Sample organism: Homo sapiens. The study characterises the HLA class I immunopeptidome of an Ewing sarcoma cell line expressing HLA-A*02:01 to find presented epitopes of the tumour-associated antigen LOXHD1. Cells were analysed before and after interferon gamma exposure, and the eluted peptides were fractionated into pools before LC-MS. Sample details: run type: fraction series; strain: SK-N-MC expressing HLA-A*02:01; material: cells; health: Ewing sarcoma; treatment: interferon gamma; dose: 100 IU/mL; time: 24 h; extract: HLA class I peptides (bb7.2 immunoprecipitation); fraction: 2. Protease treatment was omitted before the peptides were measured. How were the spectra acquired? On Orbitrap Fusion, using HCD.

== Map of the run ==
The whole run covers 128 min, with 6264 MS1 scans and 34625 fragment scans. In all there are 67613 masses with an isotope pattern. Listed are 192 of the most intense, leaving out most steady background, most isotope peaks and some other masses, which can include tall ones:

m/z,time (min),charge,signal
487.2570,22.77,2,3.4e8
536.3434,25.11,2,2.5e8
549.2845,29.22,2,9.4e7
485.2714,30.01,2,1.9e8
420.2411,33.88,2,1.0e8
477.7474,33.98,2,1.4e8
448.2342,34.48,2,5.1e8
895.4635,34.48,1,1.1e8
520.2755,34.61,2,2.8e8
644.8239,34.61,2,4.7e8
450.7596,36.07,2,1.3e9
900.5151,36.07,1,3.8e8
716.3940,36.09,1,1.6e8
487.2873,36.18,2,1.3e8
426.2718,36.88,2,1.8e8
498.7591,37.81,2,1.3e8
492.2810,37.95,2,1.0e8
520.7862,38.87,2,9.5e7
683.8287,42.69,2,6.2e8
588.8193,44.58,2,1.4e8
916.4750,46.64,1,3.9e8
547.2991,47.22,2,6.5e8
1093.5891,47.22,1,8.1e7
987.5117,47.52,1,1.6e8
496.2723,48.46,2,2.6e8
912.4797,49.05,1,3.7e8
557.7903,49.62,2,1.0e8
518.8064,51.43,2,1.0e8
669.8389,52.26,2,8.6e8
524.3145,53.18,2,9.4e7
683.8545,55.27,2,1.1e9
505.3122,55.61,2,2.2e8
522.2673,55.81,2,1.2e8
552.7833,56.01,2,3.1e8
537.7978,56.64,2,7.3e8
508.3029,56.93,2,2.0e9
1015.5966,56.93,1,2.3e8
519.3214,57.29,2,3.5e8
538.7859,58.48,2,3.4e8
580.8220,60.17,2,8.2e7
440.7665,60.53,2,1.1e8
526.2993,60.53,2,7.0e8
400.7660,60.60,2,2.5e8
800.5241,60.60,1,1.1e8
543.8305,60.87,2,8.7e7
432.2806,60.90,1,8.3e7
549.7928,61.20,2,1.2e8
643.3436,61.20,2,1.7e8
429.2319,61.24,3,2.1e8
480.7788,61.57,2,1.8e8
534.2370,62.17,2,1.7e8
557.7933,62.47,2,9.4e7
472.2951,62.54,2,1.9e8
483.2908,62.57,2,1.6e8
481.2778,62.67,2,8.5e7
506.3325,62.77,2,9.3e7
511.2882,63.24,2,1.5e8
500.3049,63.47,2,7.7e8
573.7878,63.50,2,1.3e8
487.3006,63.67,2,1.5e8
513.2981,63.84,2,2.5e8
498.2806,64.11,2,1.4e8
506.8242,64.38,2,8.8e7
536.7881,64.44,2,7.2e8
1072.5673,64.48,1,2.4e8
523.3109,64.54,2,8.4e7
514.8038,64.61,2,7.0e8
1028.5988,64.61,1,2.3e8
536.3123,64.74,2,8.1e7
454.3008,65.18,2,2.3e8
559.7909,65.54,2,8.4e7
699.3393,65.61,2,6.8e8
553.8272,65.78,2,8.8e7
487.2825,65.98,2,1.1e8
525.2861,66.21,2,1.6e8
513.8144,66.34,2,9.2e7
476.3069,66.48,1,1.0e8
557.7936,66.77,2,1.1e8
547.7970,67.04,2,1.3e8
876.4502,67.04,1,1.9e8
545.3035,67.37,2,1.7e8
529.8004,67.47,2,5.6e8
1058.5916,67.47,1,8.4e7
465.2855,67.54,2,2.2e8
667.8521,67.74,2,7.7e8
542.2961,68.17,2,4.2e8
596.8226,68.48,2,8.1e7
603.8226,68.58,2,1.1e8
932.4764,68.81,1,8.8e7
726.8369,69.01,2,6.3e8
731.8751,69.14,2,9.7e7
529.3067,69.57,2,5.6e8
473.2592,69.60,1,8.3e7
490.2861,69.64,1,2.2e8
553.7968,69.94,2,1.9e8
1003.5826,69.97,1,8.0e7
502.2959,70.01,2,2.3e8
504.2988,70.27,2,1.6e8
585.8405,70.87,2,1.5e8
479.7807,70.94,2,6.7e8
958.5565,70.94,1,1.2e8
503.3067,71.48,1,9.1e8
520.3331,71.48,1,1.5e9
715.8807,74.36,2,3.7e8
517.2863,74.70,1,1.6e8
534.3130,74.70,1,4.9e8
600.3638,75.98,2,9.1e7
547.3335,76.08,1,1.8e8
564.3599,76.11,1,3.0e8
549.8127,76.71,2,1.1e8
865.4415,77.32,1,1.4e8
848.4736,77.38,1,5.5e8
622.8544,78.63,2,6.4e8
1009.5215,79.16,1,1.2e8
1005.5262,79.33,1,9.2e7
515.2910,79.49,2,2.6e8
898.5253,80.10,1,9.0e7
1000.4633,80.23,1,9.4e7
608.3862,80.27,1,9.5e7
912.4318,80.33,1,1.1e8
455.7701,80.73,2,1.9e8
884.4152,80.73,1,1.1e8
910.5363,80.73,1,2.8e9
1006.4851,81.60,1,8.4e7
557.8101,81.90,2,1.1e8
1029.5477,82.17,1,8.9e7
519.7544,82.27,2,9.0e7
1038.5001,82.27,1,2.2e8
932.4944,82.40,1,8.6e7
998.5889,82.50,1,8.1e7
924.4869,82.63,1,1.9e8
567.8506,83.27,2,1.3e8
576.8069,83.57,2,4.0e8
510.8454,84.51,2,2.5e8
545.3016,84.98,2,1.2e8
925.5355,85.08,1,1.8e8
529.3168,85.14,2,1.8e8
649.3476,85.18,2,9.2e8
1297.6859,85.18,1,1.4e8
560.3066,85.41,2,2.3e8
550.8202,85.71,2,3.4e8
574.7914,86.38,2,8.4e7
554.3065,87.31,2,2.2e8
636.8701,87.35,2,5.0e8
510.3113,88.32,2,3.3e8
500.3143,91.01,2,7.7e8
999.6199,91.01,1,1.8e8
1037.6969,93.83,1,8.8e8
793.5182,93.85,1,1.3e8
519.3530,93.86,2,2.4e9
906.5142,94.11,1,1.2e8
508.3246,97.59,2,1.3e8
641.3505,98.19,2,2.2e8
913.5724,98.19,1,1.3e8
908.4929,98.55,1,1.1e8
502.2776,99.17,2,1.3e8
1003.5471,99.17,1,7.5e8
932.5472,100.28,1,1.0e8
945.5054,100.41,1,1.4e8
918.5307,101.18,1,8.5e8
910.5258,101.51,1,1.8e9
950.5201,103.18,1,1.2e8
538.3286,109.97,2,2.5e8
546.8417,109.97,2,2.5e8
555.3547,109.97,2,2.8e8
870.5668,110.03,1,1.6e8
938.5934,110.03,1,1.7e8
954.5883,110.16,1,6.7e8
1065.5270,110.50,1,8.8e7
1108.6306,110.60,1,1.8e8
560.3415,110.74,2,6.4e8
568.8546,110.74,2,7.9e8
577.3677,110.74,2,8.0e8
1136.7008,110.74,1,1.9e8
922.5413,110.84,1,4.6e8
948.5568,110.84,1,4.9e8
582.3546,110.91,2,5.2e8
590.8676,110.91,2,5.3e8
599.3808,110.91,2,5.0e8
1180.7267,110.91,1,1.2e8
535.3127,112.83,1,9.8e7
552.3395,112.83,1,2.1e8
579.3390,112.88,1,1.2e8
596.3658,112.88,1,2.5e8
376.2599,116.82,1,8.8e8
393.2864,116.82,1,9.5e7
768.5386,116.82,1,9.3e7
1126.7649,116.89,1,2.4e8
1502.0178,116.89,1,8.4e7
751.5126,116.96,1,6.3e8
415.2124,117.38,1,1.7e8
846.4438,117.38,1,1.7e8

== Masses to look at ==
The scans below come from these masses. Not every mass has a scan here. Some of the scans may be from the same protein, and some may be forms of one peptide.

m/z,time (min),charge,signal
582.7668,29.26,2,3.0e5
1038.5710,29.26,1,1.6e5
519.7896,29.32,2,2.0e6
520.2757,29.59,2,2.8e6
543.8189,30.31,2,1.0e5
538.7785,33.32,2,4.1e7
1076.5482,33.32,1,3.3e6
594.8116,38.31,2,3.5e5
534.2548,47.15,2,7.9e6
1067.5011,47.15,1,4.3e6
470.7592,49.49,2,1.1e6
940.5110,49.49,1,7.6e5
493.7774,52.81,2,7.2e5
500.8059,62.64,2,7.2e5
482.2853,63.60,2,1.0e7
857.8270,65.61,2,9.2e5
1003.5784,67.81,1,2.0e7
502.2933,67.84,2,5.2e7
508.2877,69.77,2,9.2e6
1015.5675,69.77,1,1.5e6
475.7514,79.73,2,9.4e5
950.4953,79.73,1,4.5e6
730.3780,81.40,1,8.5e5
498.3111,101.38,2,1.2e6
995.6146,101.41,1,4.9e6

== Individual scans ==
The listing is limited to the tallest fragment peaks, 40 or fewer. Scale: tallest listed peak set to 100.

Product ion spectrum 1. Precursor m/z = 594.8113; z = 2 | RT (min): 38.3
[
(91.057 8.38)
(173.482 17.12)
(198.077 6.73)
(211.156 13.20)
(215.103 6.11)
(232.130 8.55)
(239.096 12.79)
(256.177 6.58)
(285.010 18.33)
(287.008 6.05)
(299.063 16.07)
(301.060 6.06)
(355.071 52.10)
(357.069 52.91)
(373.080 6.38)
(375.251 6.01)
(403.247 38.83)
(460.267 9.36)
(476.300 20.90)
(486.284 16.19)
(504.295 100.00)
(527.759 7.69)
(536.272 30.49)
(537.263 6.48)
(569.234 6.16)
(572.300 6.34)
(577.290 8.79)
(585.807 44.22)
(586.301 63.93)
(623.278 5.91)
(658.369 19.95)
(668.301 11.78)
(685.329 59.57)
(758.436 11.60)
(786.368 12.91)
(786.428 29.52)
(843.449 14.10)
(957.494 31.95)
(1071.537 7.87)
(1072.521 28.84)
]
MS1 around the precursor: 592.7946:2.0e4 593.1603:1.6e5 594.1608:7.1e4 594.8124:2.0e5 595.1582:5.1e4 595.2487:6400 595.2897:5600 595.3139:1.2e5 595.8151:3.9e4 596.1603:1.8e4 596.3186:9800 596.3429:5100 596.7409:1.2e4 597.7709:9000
Matches: {"RVFTPGQGNNV": "secure"}
Protein: NAD-dependent malic enzyme, mitochondrial (ME2, P23368)
Fragment matches: 232.130 [y2]; 685.329 [y7]; 256.177 [b2]; 403.247 [b3]; 504.295 [b4]; 658.369 [b6]; 786.428 [b7]; 843.449 [b8]; 957.494 [b9]; 1071.537 [b10]; 536.272 [b10²⁺]; 215.103 [y2-NH3]; 668.301 [y7-NH3]; 486.284 [b4-H2O]; 527.759 [b10-NH3²⁺]; 375.251 [a3]; 476.300 [a4]; 758.436 [a7]; 585.807 [p-H2O²⁺]; 586.301 [p-NH3²⁺]

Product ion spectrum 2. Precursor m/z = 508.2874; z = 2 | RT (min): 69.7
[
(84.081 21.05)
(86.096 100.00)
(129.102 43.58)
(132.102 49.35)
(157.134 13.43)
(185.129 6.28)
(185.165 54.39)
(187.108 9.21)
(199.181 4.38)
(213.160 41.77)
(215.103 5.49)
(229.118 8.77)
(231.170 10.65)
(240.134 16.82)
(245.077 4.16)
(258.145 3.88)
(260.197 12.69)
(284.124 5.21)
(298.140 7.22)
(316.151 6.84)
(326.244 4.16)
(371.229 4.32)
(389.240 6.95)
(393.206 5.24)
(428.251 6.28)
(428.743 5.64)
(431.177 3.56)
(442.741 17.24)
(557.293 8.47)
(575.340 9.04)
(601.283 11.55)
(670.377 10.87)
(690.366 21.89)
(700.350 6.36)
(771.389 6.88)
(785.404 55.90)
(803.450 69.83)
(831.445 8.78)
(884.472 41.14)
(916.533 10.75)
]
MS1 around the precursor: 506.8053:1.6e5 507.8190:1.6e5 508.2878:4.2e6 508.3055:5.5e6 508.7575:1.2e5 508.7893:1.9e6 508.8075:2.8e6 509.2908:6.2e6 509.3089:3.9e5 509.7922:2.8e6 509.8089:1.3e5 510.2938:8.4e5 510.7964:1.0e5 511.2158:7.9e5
Matches: {"ALKDEIDVL": "probable"}
Protein: Protein Hook homolog 1 (HOOK1, Q9UJC3)
Fragment matches: 132.102 [y1]; 231.170 [y2]; 831.445 [y7]; 185.129 [b2]; 428.251 [b4]; 557.293 [b5]; 670.377 [b6]; 785.404 [b7]; 393.206 [b7²⁺]; 884.472 [b8]; 442.741 [b8²⁺]; 157.134 [a2]; 187.108 [internal-DV-CO]; 215.103 [internal-DV]; 229.118 [internal-ID]; 245.077 [internal-DE]; 84.081 [K-NH3 immonium]; 86.096 [L/I immonium]
Another precursor seems to contribute: VLLDSVEKL, charge 2, m/z 508.31; its peaks: 213.160 [b2]; 260.197 [y2]; 326.244 [b3]; 389.240 [y3]; 575.340 [y5]; 690.366 [y6]; 803.450 [y7]; 916.533 [y8]

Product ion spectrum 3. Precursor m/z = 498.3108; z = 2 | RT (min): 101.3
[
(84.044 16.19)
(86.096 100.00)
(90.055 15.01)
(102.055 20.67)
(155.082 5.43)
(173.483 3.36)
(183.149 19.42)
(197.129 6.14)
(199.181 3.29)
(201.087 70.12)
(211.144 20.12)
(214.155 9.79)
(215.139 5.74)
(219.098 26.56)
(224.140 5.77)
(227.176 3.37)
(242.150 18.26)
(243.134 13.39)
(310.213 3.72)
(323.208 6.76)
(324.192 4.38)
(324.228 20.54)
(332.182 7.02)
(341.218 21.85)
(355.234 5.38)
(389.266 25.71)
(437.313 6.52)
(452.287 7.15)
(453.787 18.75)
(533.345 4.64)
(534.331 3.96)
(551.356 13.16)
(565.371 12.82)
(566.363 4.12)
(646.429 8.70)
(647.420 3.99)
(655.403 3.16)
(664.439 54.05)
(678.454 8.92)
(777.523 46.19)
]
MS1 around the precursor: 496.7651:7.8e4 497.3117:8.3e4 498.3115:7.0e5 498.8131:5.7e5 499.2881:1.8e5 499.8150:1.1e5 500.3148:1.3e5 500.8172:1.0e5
Matches: {"QLVPILIEA": "secure"}
Protein: Sterol-4-alpha-carboxylate 3-dehydrogenase, decarboxylating (NSDHL, Q15738)
Fragment matches: 90.055 [y1]; 219.098 [y2]; 332.182 [y3]; 655.403 [y6]; 242.150 [b2]; 341.218 [b3]; 551.356 [b5]; 664.439 [b6]; 777.523 [b7]; 201.087 [y2-H2O]; 224.140 [b2-H2O]; 323.208 [b3-H2O]; 324.192 [b3-NH3]; 533.345 [b5-H2O]; 534.331 [b5-NH3]; 646.429 [b6-H2O]; 214.155 [a2]; 183.149 [internal-PI-CO]; 197.129 [internal-VP]; 199.181 [internal-IL-CO]; 211.144 [internal-PI]; 215.139 [internal-IE-CO]; 227.176 [internal-IL]; 243.134 [internal-IE]; 310.213 [internal-LVP]; 324.228 [internal-PIL]; 437.313 [internal-PILI]; 84.044 [E-H2O immonium]; 86.096 [L/I immonium]; 102.055 [E immonium]

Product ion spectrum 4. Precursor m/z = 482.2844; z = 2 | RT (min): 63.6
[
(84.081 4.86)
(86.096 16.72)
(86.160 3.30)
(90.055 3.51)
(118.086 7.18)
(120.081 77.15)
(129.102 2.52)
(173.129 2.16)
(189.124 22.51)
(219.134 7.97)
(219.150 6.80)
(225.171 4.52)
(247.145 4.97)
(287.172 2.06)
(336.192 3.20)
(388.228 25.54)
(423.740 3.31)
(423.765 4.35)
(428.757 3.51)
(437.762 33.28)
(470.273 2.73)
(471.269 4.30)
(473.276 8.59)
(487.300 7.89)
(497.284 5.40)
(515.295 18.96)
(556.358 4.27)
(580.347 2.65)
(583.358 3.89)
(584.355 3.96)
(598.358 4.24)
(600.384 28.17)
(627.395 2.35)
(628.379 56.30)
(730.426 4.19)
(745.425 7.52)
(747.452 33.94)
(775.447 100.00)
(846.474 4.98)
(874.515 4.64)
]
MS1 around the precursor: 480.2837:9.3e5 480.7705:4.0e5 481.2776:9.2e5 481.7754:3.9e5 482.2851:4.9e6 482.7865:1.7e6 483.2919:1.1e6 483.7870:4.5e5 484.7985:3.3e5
Matches: {"RLGSTIFVA": "secure"}
Protein: Myelin expression factor 2 (MYEF2, Q9P2K5)
Fragment matches: 90.055 [y1]; 189.124 [y2]; 336.192 [y3]; 515.295 [b5]; 628.379 [b6]; 775.447 [b7]; 388.228 [b7²⁺]; 874.515 [b8]; 437.762 [b8²⁺]; 497.284 [b5-H2O]; 428.757 [b8-H2O²⁺]; 487.300 [a5]; 600.384 [a6]; 747.452 [a7]; 473.276 [p-H2O²⁺]; 219.150 [internal-FV-CO]; 247.145 [internal-FV]; 86.096 [L/I immonium]; 120.081 [F immonium]
Another precursor seems to contribute: KASPLTFTV, charge 2, m/z 482.28; its peaks: 118.086 [y1]; 219.134 [y2]; 287.172 [b3]; 598.358 [b6]; 745.425 [b7]; 846.474 [b8]

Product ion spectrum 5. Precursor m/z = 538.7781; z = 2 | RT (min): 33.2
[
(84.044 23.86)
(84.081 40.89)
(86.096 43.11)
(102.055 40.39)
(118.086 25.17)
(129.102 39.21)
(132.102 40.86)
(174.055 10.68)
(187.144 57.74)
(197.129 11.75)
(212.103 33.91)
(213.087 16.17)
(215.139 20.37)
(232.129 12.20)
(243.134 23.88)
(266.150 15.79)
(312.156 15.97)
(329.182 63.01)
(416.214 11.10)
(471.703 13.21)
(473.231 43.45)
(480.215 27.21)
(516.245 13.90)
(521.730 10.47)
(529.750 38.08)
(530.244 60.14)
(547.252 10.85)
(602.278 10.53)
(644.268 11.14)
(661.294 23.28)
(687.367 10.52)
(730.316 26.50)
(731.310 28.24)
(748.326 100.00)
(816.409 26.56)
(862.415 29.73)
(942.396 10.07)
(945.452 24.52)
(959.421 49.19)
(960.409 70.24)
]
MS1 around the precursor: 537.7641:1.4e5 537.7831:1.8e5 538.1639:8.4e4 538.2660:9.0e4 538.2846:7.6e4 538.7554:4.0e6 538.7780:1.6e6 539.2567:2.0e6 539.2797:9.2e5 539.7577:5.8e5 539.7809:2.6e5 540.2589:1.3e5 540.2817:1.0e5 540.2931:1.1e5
Matches: {"TLKETNEEL": "secure"}
Protein: Protein Hook homolog 1 (HOOK1, Q9UJC3)
Fragment matches: 132.102 [y1]; 862.415 [y7]; 215.139 [b2]; 687.367 [b6]; 816.409 [b7]; 945.452 [b8]; 473.231 [b8²⁺]; 243.134 [y2-H2O]; 197.129 [b2-H2O]; 187.144 [a2]; 84.044 [E-H2O immonium]; 84.081 [K-NH3 immonium]; 86.096 [L/I immonium]; 102.055 [E immonium]

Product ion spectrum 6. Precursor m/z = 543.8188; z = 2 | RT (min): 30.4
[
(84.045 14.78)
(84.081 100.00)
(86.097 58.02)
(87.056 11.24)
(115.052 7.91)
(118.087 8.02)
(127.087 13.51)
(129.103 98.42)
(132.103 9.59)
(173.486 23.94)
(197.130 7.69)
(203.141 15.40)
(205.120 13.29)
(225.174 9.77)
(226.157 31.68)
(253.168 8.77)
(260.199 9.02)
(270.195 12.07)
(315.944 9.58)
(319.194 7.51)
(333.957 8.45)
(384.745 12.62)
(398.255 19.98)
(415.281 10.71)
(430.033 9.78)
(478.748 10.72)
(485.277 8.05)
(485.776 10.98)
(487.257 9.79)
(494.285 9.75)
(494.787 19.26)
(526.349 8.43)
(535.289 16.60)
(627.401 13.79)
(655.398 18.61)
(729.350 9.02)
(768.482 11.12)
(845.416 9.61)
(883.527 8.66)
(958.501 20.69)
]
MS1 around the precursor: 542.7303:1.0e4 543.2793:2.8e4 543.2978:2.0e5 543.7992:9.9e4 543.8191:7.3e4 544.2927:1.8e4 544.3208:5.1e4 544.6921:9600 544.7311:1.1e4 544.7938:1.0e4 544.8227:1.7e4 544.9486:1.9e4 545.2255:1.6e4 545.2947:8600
Matches: {"RLQKELNSV": "secure"}
Protein: Homeobox protein cut-like 2 (CUX2, O14529)
Fragment matches: 118.087 [y1]; 205.120 [y2]; 270.195 [b2]; 398.255 [b3]; 526.349 [b4]; 655.398 [b5]; 768.482 [b6]; 384.745 [b6²⁺]; 485.277 [b8²⁺]; 253.168 [b2-NH3]; 319.194 [b5-H2O²⁺]; 627.401 [a5]; 84.045 [E-H2O immonium]; 84.081 [K-NH3 immonium]; 86.097 [L/I immonium]; 87.056 [N immonium]

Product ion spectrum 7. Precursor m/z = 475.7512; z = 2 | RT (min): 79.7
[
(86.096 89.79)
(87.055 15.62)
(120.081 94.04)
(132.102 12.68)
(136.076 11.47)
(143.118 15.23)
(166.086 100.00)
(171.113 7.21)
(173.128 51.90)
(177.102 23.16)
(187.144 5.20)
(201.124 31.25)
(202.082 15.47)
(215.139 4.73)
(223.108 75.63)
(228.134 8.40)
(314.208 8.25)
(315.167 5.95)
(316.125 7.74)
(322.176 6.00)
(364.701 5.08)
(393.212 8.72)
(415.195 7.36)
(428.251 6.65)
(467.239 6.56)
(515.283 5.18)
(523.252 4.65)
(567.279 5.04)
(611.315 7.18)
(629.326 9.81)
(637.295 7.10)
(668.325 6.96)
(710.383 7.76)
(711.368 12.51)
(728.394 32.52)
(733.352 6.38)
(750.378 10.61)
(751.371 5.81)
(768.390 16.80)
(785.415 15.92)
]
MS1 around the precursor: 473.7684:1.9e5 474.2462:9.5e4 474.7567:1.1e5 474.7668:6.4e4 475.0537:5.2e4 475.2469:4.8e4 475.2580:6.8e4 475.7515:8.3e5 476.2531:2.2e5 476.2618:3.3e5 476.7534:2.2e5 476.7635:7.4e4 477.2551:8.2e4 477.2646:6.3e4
Matches: {"SLINSNVGF": "secure"}
Protein: Nucleolar RNA helicase 2 (DDX21, Q9NR30)
Fragment matches: 166.086 [y1]; 223.108 [y2]; 322.176 [y3]; 523.252 [y5]; 637.295 [y6]; 750.378 [y7]; 201.124 [b2]; 314.208 [b3]; 428.251 [b4]; 515.283 [b5]; 629.326 [b6]; 728.394 [b7]; 785.415 [b8]; 733.352 [y7-NH3]; 611.315 [b6-H2O]; 710.383 [b7-H2O]; 711.368 [b7-NH3]; 768.390 [b8-NH3]; 173.128 [a2]; 467.239 [p-NH3²⁺]; 202.082 [internal-NS]; 228.134 [internal-IN]; 315.167 [internal-INS]; 316.125 [internal-NSN]; 415.195 [internal-NSNV]; 86.096 [L/I immonium]; 87.055 [N immonium]; 120.081 [F immonium]

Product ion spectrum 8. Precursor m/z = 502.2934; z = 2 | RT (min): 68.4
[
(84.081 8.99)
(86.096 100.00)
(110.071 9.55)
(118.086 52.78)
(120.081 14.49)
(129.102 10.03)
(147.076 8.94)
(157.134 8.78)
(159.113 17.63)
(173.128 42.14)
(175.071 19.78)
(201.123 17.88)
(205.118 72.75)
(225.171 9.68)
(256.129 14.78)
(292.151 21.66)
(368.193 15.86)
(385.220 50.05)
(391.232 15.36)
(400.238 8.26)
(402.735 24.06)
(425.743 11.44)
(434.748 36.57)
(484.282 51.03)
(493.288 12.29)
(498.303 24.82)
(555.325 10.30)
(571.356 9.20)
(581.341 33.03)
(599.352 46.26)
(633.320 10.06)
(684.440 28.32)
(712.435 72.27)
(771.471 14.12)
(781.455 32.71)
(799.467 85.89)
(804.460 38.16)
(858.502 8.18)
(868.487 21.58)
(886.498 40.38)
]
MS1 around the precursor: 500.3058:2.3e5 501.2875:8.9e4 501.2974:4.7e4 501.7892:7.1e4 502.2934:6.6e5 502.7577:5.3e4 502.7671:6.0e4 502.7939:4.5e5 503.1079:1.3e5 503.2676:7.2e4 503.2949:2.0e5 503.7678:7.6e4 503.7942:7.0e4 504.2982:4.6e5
Matches: {"RIDITLSSV": "secure"}
Protein: Galectin-3-binding protein (LGALS3BP, Q08380)
Fragment matches: 118.086 [y1]; 205.118 [y2]; 292.151 [y3]; 385.220 [b3]; 498.303 [b4]; 599.352 [b5]; 712.435 [b6]; 799.467 [b7]; 400.238 [b7²⁺]; 886.498 [b8]; 368.193 [b3-NH3]; 581.341 [b5-H2O]; 781.455 [b7-H2O]; 391.232 [b7-H2O²⁺]; 868.487 [b8-H2O]; 434.748 [b8-H2O²⁺]; 571.356 [a5]; 684.440 [a6]; 771.471 [a7]; 858.502 [a8]; 493.288 [p-H2O²⁺]; 147.076 [internal-SS-CO]; 173.128 [internal-LS-CO]; 175.071 [internal-SS]; 201.123 [internal-LS]; 86.096 [L/I immonium]

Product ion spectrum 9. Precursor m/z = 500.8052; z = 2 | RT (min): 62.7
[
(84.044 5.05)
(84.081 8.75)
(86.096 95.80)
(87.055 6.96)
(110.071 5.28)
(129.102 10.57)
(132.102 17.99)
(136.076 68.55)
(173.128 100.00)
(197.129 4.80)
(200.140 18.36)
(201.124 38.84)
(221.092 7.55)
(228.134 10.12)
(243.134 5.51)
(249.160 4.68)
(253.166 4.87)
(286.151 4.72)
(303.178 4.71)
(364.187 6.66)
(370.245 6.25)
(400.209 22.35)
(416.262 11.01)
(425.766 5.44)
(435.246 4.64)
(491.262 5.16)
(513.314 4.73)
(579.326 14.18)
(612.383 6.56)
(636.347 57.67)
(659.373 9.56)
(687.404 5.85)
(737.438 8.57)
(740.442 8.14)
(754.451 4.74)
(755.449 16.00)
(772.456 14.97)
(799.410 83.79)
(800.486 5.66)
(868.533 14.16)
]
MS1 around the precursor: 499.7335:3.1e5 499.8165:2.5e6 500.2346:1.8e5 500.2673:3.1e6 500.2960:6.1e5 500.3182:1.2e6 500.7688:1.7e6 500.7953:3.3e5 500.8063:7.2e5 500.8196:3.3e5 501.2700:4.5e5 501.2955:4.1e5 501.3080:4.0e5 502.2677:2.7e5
Matches: {"SLLAQKIEV": "uncertain"}
Protein: AP-2 complex subunit mu (AP2M1, Q96CW1), if the peptide is right
Fragment matches: 687.404 [y6]; 800.486 [y7]; 201.124 [b2]; 173.128 [a2]; 370.245 [internal-QKI]; 84.044 [E-H2O immonium]; 84.081 [K-NH3 immonium]; 86.096 [L/I immonium]
Another precursor seems to contribute: SLYGYLRGA, charge 2, m/z 500.27; its peaks: 303.178 [y3]; 364.187 [b3]; 416.262 [y4]; 579.326 [y5]; 636.347 [y6]; 799.410 [y7]

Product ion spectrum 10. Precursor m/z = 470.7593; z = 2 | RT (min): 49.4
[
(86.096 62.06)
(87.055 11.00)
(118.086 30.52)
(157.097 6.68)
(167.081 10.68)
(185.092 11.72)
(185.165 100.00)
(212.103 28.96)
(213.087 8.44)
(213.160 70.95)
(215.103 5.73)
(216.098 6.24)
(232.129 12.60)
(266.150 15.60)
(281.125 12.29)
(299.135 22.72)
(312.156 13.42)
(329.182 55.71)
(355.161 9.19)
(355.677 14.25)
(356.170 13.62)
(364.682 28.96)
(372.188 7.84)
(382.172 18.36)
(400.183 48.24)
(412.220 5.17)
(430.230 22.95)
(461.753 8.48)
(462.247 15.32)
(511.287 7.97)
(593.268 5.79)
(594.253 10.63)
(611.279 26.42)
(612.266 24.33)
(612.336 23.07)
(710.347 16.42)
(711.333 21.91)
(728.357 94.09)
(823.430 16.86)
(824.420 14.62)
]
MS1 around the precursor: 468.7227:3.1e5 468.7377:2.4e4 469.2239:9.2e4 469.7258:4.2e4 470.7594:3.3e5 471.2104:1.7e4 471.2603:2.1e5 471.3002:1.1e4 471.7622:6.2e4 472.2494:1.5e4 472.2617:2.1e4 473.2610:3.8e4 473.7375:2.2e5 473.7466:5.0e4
Matches: {"VLPSNTPNV": "secure"}
Protein: Centromere protein C (CENPC, Q03188)
Fragment matches: 118.086 [y1]; 232.129 [y2]; 329.182 [y3]; 430.230 [y4]; 728.357 [y7]; 213.160 [b2]; 511.287 [b5]; 612.336 [b6]; 823.430 [b8]; 215.103 [y2-NH3]; 312.156 [y3-NH3]; 412.220 [y4-H2O]; 710.347 [y7-H2O]; 711.333 [y7-NH3]; 824.420 [y8-NH3]; 185.165 [a2]; 461.753 [p-H2O²⁺]; 462.247 [p-NH3²⁺]; 157.097 [internal-PS-CO]; 167.081 [internal-PS-H2O]; 185.092 [internal-PS]; 212.103 [internal-PN]; 216.098 [internal-NT]; 281.125 [internal-PSN-H2O]; 299.135 [internal-PSN]; 400.183 [internal-PSNT]; 611.279 [internal-PSNTPN]; 86.096 [L/I immonium]; 87.055 [N immonium]

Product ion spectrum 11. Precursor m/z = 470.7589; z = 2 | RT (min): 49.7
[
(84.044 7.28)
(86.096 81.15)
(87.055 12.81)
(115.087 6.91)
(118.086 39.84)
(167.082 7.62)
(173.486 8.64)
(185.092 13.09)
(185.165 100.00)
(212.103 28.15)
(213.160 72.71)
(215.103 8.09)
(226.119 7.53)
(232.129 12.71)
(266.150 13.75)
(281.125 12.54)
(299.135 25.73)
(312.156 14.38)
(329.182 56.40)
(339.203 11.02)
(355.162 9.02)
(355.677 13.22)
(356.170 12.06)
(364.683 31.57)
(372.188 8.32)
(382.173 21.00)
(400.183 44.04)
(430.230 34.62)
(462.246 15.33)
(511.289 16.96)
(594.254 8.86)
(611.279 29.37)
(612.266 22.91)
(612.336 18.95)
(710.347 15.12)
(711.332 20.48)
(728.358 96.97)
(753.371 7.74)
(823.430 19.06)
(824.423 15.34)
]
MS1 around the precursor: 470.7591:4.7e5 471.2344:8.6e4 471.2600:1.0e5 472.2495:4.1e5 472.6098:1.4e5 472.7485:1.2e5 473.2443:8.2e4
Same precursor as scan 10 and at about the same time. Shared peaks include that scan's b5, b6, b8, y1, y2, y3, y4 and y7.
Matches: {"VLPSNTPNV": "secure"}
Protein: Centromere protein C (CENPC, Q03188)
Fragment matches: 118.086 [y1]; 232.129 [y2]; 329.182 [y3]; 430.230 [y4]; 728.358 [y7]; 213.160 [b2]; 511.289 [b5]; 612.336 [b6]; 823.430 [b8]; 215.103 [y2-NH3]; 312.156 [y3-NH3]; 710.347 [y7-H2O]; 711.332 [y7-NH3]; 824.423 [y8-NH3]; 185.165 [a2]; 462.246 [p-NH3²⁺]; 167.082 [internal-PS-H2O]; 185.092 [internal-PS]; 212.103 [internal-PN]; 281.125 [internal-PSN-H2O]; 299.135 [internal-PSN]; 400.183 [internal-PSNT]; 611.279 [internal-PSNTPN]; 86.096 [L/I immonium]; 87.055 [N immonium]

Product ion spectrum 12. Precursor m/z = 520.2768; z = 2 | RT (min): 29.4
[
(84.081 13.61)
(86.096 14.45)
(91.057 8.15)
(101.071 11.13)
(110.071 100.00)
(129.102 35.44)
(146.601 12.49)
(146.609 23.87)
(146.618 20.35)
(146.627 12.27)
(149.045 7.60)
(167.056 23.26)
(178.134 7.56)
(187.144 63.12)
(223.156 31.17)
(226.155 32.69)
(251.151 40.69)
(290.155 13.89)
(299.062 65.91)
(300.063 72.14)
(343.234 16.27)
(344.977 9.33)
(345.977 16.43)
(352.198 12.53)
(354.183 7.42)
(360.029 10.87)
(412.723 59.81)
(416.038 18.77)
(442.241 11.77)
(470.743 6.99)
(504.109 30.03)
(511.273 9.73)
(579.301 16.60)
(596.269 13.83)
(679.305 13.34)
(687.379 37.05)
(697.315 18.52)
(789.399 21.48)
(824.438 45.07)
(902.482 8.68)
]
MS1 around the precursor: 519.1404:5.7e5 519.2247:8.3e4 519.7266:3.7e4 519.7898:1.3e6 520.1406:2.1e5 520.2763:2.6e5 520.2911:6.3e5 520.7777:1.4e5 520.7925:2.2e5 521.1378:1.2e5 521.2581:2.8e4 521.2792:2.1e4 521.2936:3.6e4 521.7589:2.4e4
Matches: {"HLTEDTPKV": "secure"}
Protein: Sterol-4-alpha-carboxylate 3-dehydrogenase, decarboxylating (NSDHL, Q15738)
Fragment matches: 343.234 [y3]; 789.399 [y7]; 902.482 [y8]; 251.151 [b2]; 352.198 [b3]; 596.269 [b5]; 697.315 [b6]; 679.305 [b6-H2O]; 223.156 [a2]; 511.273 [p-H2O²⁺]; 84.081 [K-NH3 immonium]; 86.096 [L/I immonium]; 110.071 [H immonium]

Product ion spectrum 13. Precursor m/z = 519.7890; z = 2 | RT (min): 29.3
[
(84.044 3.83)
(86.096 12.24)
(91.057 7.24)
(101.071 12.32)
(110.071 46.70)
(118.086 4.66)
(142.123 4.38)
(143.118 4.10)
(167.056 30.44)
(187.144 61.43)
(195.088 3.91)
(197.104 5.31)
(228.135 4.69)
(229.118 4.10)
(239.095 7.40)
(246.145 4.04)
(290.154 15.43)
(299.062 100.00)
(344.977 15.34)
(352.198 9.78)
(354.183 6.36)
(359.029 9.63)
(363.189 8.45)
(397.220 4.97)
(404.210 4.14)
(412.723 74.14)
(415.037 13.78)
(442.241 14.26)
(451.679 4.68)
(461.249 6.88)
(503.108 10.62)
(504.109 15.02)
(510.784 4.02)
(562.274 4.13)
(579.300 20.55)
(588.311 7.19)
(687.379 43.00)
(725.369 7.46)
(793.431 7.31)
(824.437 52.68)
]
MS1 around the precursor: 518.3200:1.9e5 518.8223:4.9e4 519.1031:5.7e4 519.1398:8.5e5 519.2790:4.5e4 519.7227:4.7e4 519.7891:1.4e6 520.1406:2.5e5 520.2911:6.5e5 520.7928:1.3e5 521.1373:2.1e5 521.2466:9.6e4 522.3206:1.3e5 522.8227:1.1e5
Matches: {"TIHGRIDQV": "secure"}
Protein: COP9 signalosome complex subunit 2 (COPS2, P61201)
Fragment matches: 118.086 [y1]; 246.145 [y2]; 687.379 [y6]; 824.437 [y7]; 412.723 [y7²⁺]; 352.198 [b3]; 793.431 [b7]; 397.220 [b7²⁺]; 461.249 [b8²⁺]; 228.135 [y2-H2O]; 229.118 [y2-NH3]; 404.210 [y7-NH3²⁺]; 187.144 [a2]; 510.784 [p-H2O²⁺]; 195.088 [internal-HG]; 442.241 [internal-GRID]; 84.044 [Q-NH3 immonium]; 86.096 [L/I immonium]; 101.071 [Q immonium]; 110.071 [H immonium]

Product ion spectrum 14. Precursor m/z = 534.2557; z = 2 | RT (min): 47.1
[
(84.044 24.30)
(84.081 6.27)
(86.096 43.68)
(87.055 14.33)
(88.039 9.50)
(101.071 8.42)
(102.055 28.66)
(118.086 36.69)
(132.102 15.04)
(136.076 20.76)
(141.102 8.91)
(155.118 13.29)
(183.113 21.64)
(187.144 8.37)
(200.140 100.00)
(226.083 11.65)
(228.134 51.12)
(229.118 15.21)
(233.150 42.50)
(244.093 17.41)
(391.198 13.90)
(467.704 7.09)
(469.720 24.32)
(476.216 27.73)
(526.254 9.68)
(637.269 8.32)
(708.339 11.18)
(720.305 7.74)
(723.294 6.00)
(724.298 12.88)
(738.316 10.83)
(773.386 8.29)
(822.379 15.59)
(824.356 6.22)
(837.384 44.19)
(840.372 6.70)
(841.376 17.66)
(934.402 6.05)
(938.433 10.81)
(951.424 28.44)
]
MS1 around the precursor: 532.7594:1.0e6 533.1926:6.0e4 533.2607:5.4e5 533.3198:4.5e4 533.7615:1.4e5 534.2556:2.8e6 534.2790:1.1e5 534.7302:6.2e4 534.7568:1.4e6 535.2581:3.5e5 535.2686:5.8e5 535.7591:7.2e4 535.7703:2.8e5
Matches: {"NIYSTQNEV": "probable"}
Protein: S-adenosylhomocysteine hydrolase-like protein 1 (AHCYL1, O43865)
Fragment matches: 118.086 [y1]; 840.372 [y7]; 228.134 [b2]; 391.198 [b3]; 229.118 [y2-H2O]; 87.055 [a1]; 200.140 [a2]; 84.044 [E-H2O immonium]; 86.096 [L/I immonium]; 101.071 [Q immonium]; 102.055 [E immonium]; 136.076 [Y immonium]

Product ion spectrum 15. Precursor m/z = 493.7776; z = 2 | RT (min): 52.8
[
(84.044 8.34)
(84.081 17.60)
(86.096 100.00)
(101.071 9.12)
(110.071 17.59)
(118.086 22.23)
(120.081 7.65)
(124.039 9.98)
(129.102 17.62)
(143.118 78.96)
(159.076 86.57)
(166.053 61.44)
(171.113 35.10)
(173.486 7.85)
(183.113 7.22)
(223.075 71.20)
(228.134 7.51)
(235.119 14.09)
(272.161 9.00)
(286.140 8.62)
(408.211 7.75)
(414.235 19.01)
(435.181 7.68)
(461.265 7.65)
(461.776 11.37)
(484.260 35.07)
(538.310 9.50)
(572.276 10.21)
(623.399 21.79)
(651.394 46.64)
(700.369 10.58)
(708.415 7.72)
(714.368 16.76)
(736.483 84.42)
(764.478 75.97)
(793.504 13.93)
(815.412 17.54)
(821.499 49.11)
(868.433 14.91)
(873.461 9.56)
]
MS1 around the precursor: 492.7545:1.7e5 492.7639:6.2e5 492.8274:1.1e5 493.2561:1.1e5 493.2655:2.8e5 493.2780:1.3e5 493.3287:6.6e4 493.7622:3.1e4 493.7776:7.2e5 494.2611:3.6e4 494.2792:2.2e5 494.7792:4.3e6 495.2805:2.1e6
Matches: {"LPRGLGGIGM[+15.9949]": "probable"}
Protein: Myelin expression factor 2 (MYEF2, Q9P2K5)
Fragment matches: 166.053 [y1]; 223.075 [y2]; 873.461 [y9]; 651.394 [b7]; 764.478 [b8]; 821.499 [b9]; 159.076 [y2-CH4SO]; 272.161 [y3-CH4SO]; 623.399 [a7]; 736.483 [a8]; 793.504 [a9]; 461.776 [p-CH4SO²⁺]; 228.134 [internal-GLG]; 538.310 [internal-PRGLGG]; 86.096 [L/I immonium]

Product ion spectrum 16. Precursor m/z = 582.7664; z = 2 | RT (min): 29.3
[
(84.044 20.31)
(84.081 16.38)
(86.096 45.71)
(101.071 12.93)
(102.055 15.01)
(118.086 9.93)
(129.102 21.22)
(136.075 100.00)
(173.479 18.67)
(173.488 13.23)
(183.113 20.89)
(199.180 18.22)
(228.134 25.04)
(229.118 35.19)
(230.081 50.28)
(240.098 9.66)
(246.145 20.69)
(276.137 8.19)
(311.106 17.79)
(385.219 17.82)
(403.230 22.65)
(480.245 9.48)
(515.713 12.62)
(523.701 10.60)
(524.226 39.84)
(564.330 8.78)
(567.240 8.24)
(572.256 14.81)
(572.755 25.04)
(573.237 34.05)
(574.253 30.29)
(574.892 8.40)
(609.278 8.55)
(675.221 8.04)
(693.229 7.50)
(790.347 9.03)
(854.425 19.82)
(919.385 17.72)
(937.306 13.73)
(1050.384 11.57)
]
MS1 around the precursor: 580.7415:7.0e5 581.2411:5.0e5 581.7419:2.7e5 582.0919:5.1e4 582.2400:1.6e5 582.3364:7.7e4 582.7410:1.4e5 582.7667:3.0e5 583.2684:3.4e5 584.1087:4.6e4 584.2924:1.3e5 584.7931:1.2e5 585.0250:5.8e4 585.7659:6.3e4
Matches: {"YM[+15.9949]KSTYEQV": "secure"}
Protein: Nucleolar RNA helicase 2 (DDX21, Q9NR30)
Fragment matches: 118.086 [y1]; 246.145 [y2]; 854.425 [y7]; 311.106 [b2]; 790.347 [b6]; 919.385 [b7]; 524.226 [b8²⁺]; 228.134 [y2-H2O]; 229.118 [y2-NH3]; 515.713 [b8-NH3²⁺]; 574.253 [p-NH3²⁺]; 480.245 [internal-KSTY]; 84.044 [E-H2O immonium]; 84.081 [K-NH3 immonium]; 101.071 [Q immonium]; 102.055 [E immonium]; 136.075 [Y immonium]

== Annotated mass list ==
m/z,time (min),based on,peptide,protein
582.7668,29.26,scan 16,YM[+15.9949]KSTYEQV,DDX21
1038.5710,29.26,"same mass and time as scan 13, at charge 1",TIHGRIDQV,COPS2
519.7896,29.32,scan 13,TIHGRIDQV,COPS2
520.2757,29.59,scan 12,HLTEDTPKV,NSDHL
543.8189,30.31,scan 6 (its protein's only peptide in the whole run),RLQKELNSV,CUX2 (rests on one peptide)
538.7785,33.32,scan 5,TLKETNEEL,HOOK1
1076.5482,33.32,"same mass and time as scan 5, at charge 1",TLKETNEEL,HOOK1
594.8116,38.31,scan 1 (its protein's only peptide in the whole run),RVFTPGQGNNV,ME2 (rests on one peptide)
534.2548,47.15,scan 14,NIYSTQNEV,AHCYL1
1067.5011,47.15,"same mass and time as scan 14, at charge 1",NIYSTQNEV,AHCYL1
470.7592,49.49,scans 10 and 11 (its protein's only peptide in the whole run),VLPSNTPNV,CENPC (rests on one peptide)
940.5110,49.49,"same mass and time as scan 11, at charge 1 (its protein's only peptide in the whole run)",VLPSNTPNV,CENPC (rests on one peptide)
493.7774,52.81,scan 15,LPRGLGGIGM[+15.9949],MYEF2
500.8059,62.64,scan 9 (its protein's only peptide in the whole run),SLLAQKIEV (uncertain),"AP2M1, if the peptide is right (rests on one peptide)"
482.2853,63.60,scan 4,RLGSTIFVA,MYEF2
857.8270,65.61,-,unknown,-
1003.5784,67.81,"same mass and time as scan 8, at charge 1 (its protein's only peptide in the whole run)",RIDITLSSV,LGALS3BP (rests on one peptide)
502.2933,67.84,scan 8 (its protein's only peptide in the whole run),RIDITLSSV,LGALS3BP (rests on one peptide)
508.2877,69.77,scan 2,ALKDEIDVL,HOOK1
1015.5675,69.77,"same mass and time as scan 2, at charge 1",ALKDEIDVL,HOOK1
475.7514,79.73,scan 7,SLINSNVGF,DDX21
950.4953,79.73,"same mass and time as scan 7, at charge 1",SLINSNVGF,DDX21
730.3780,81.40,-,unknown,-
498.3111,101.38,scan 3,QLVPILIEA,NSDHL
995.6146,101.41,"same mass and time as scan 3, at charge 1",QLVPILIEA,NSDHL

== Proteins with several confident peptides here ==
- Scans 2 and 5: 2 peptides of Protein Hook homolog 1 (HOOK1, Q9UJC3). These scans cover residues 301-309 and 422-430 of its 728 residues.
- Scans 3 and 12: 2 peptides of Sterol-4-alpha-carboxylate 3-dehydrogenase, decarboxylating (NSDHL, Q15738). These scans cover residues 17-25 and 210-218 of its 373 residues.
- Scans 4 and 15: 2 peptides of Myelin expression factor 2 (MYEF2, Q9P2K5). These scans cover residues 230-238 and 327-336 of its 600 residues.
- Scans 7 and 16: 2 peptides of Nucleolar RNA helicase 2 (DDX21, Q9NR30). These scans cover residues 389-397 and 628-636 of its 783 residues.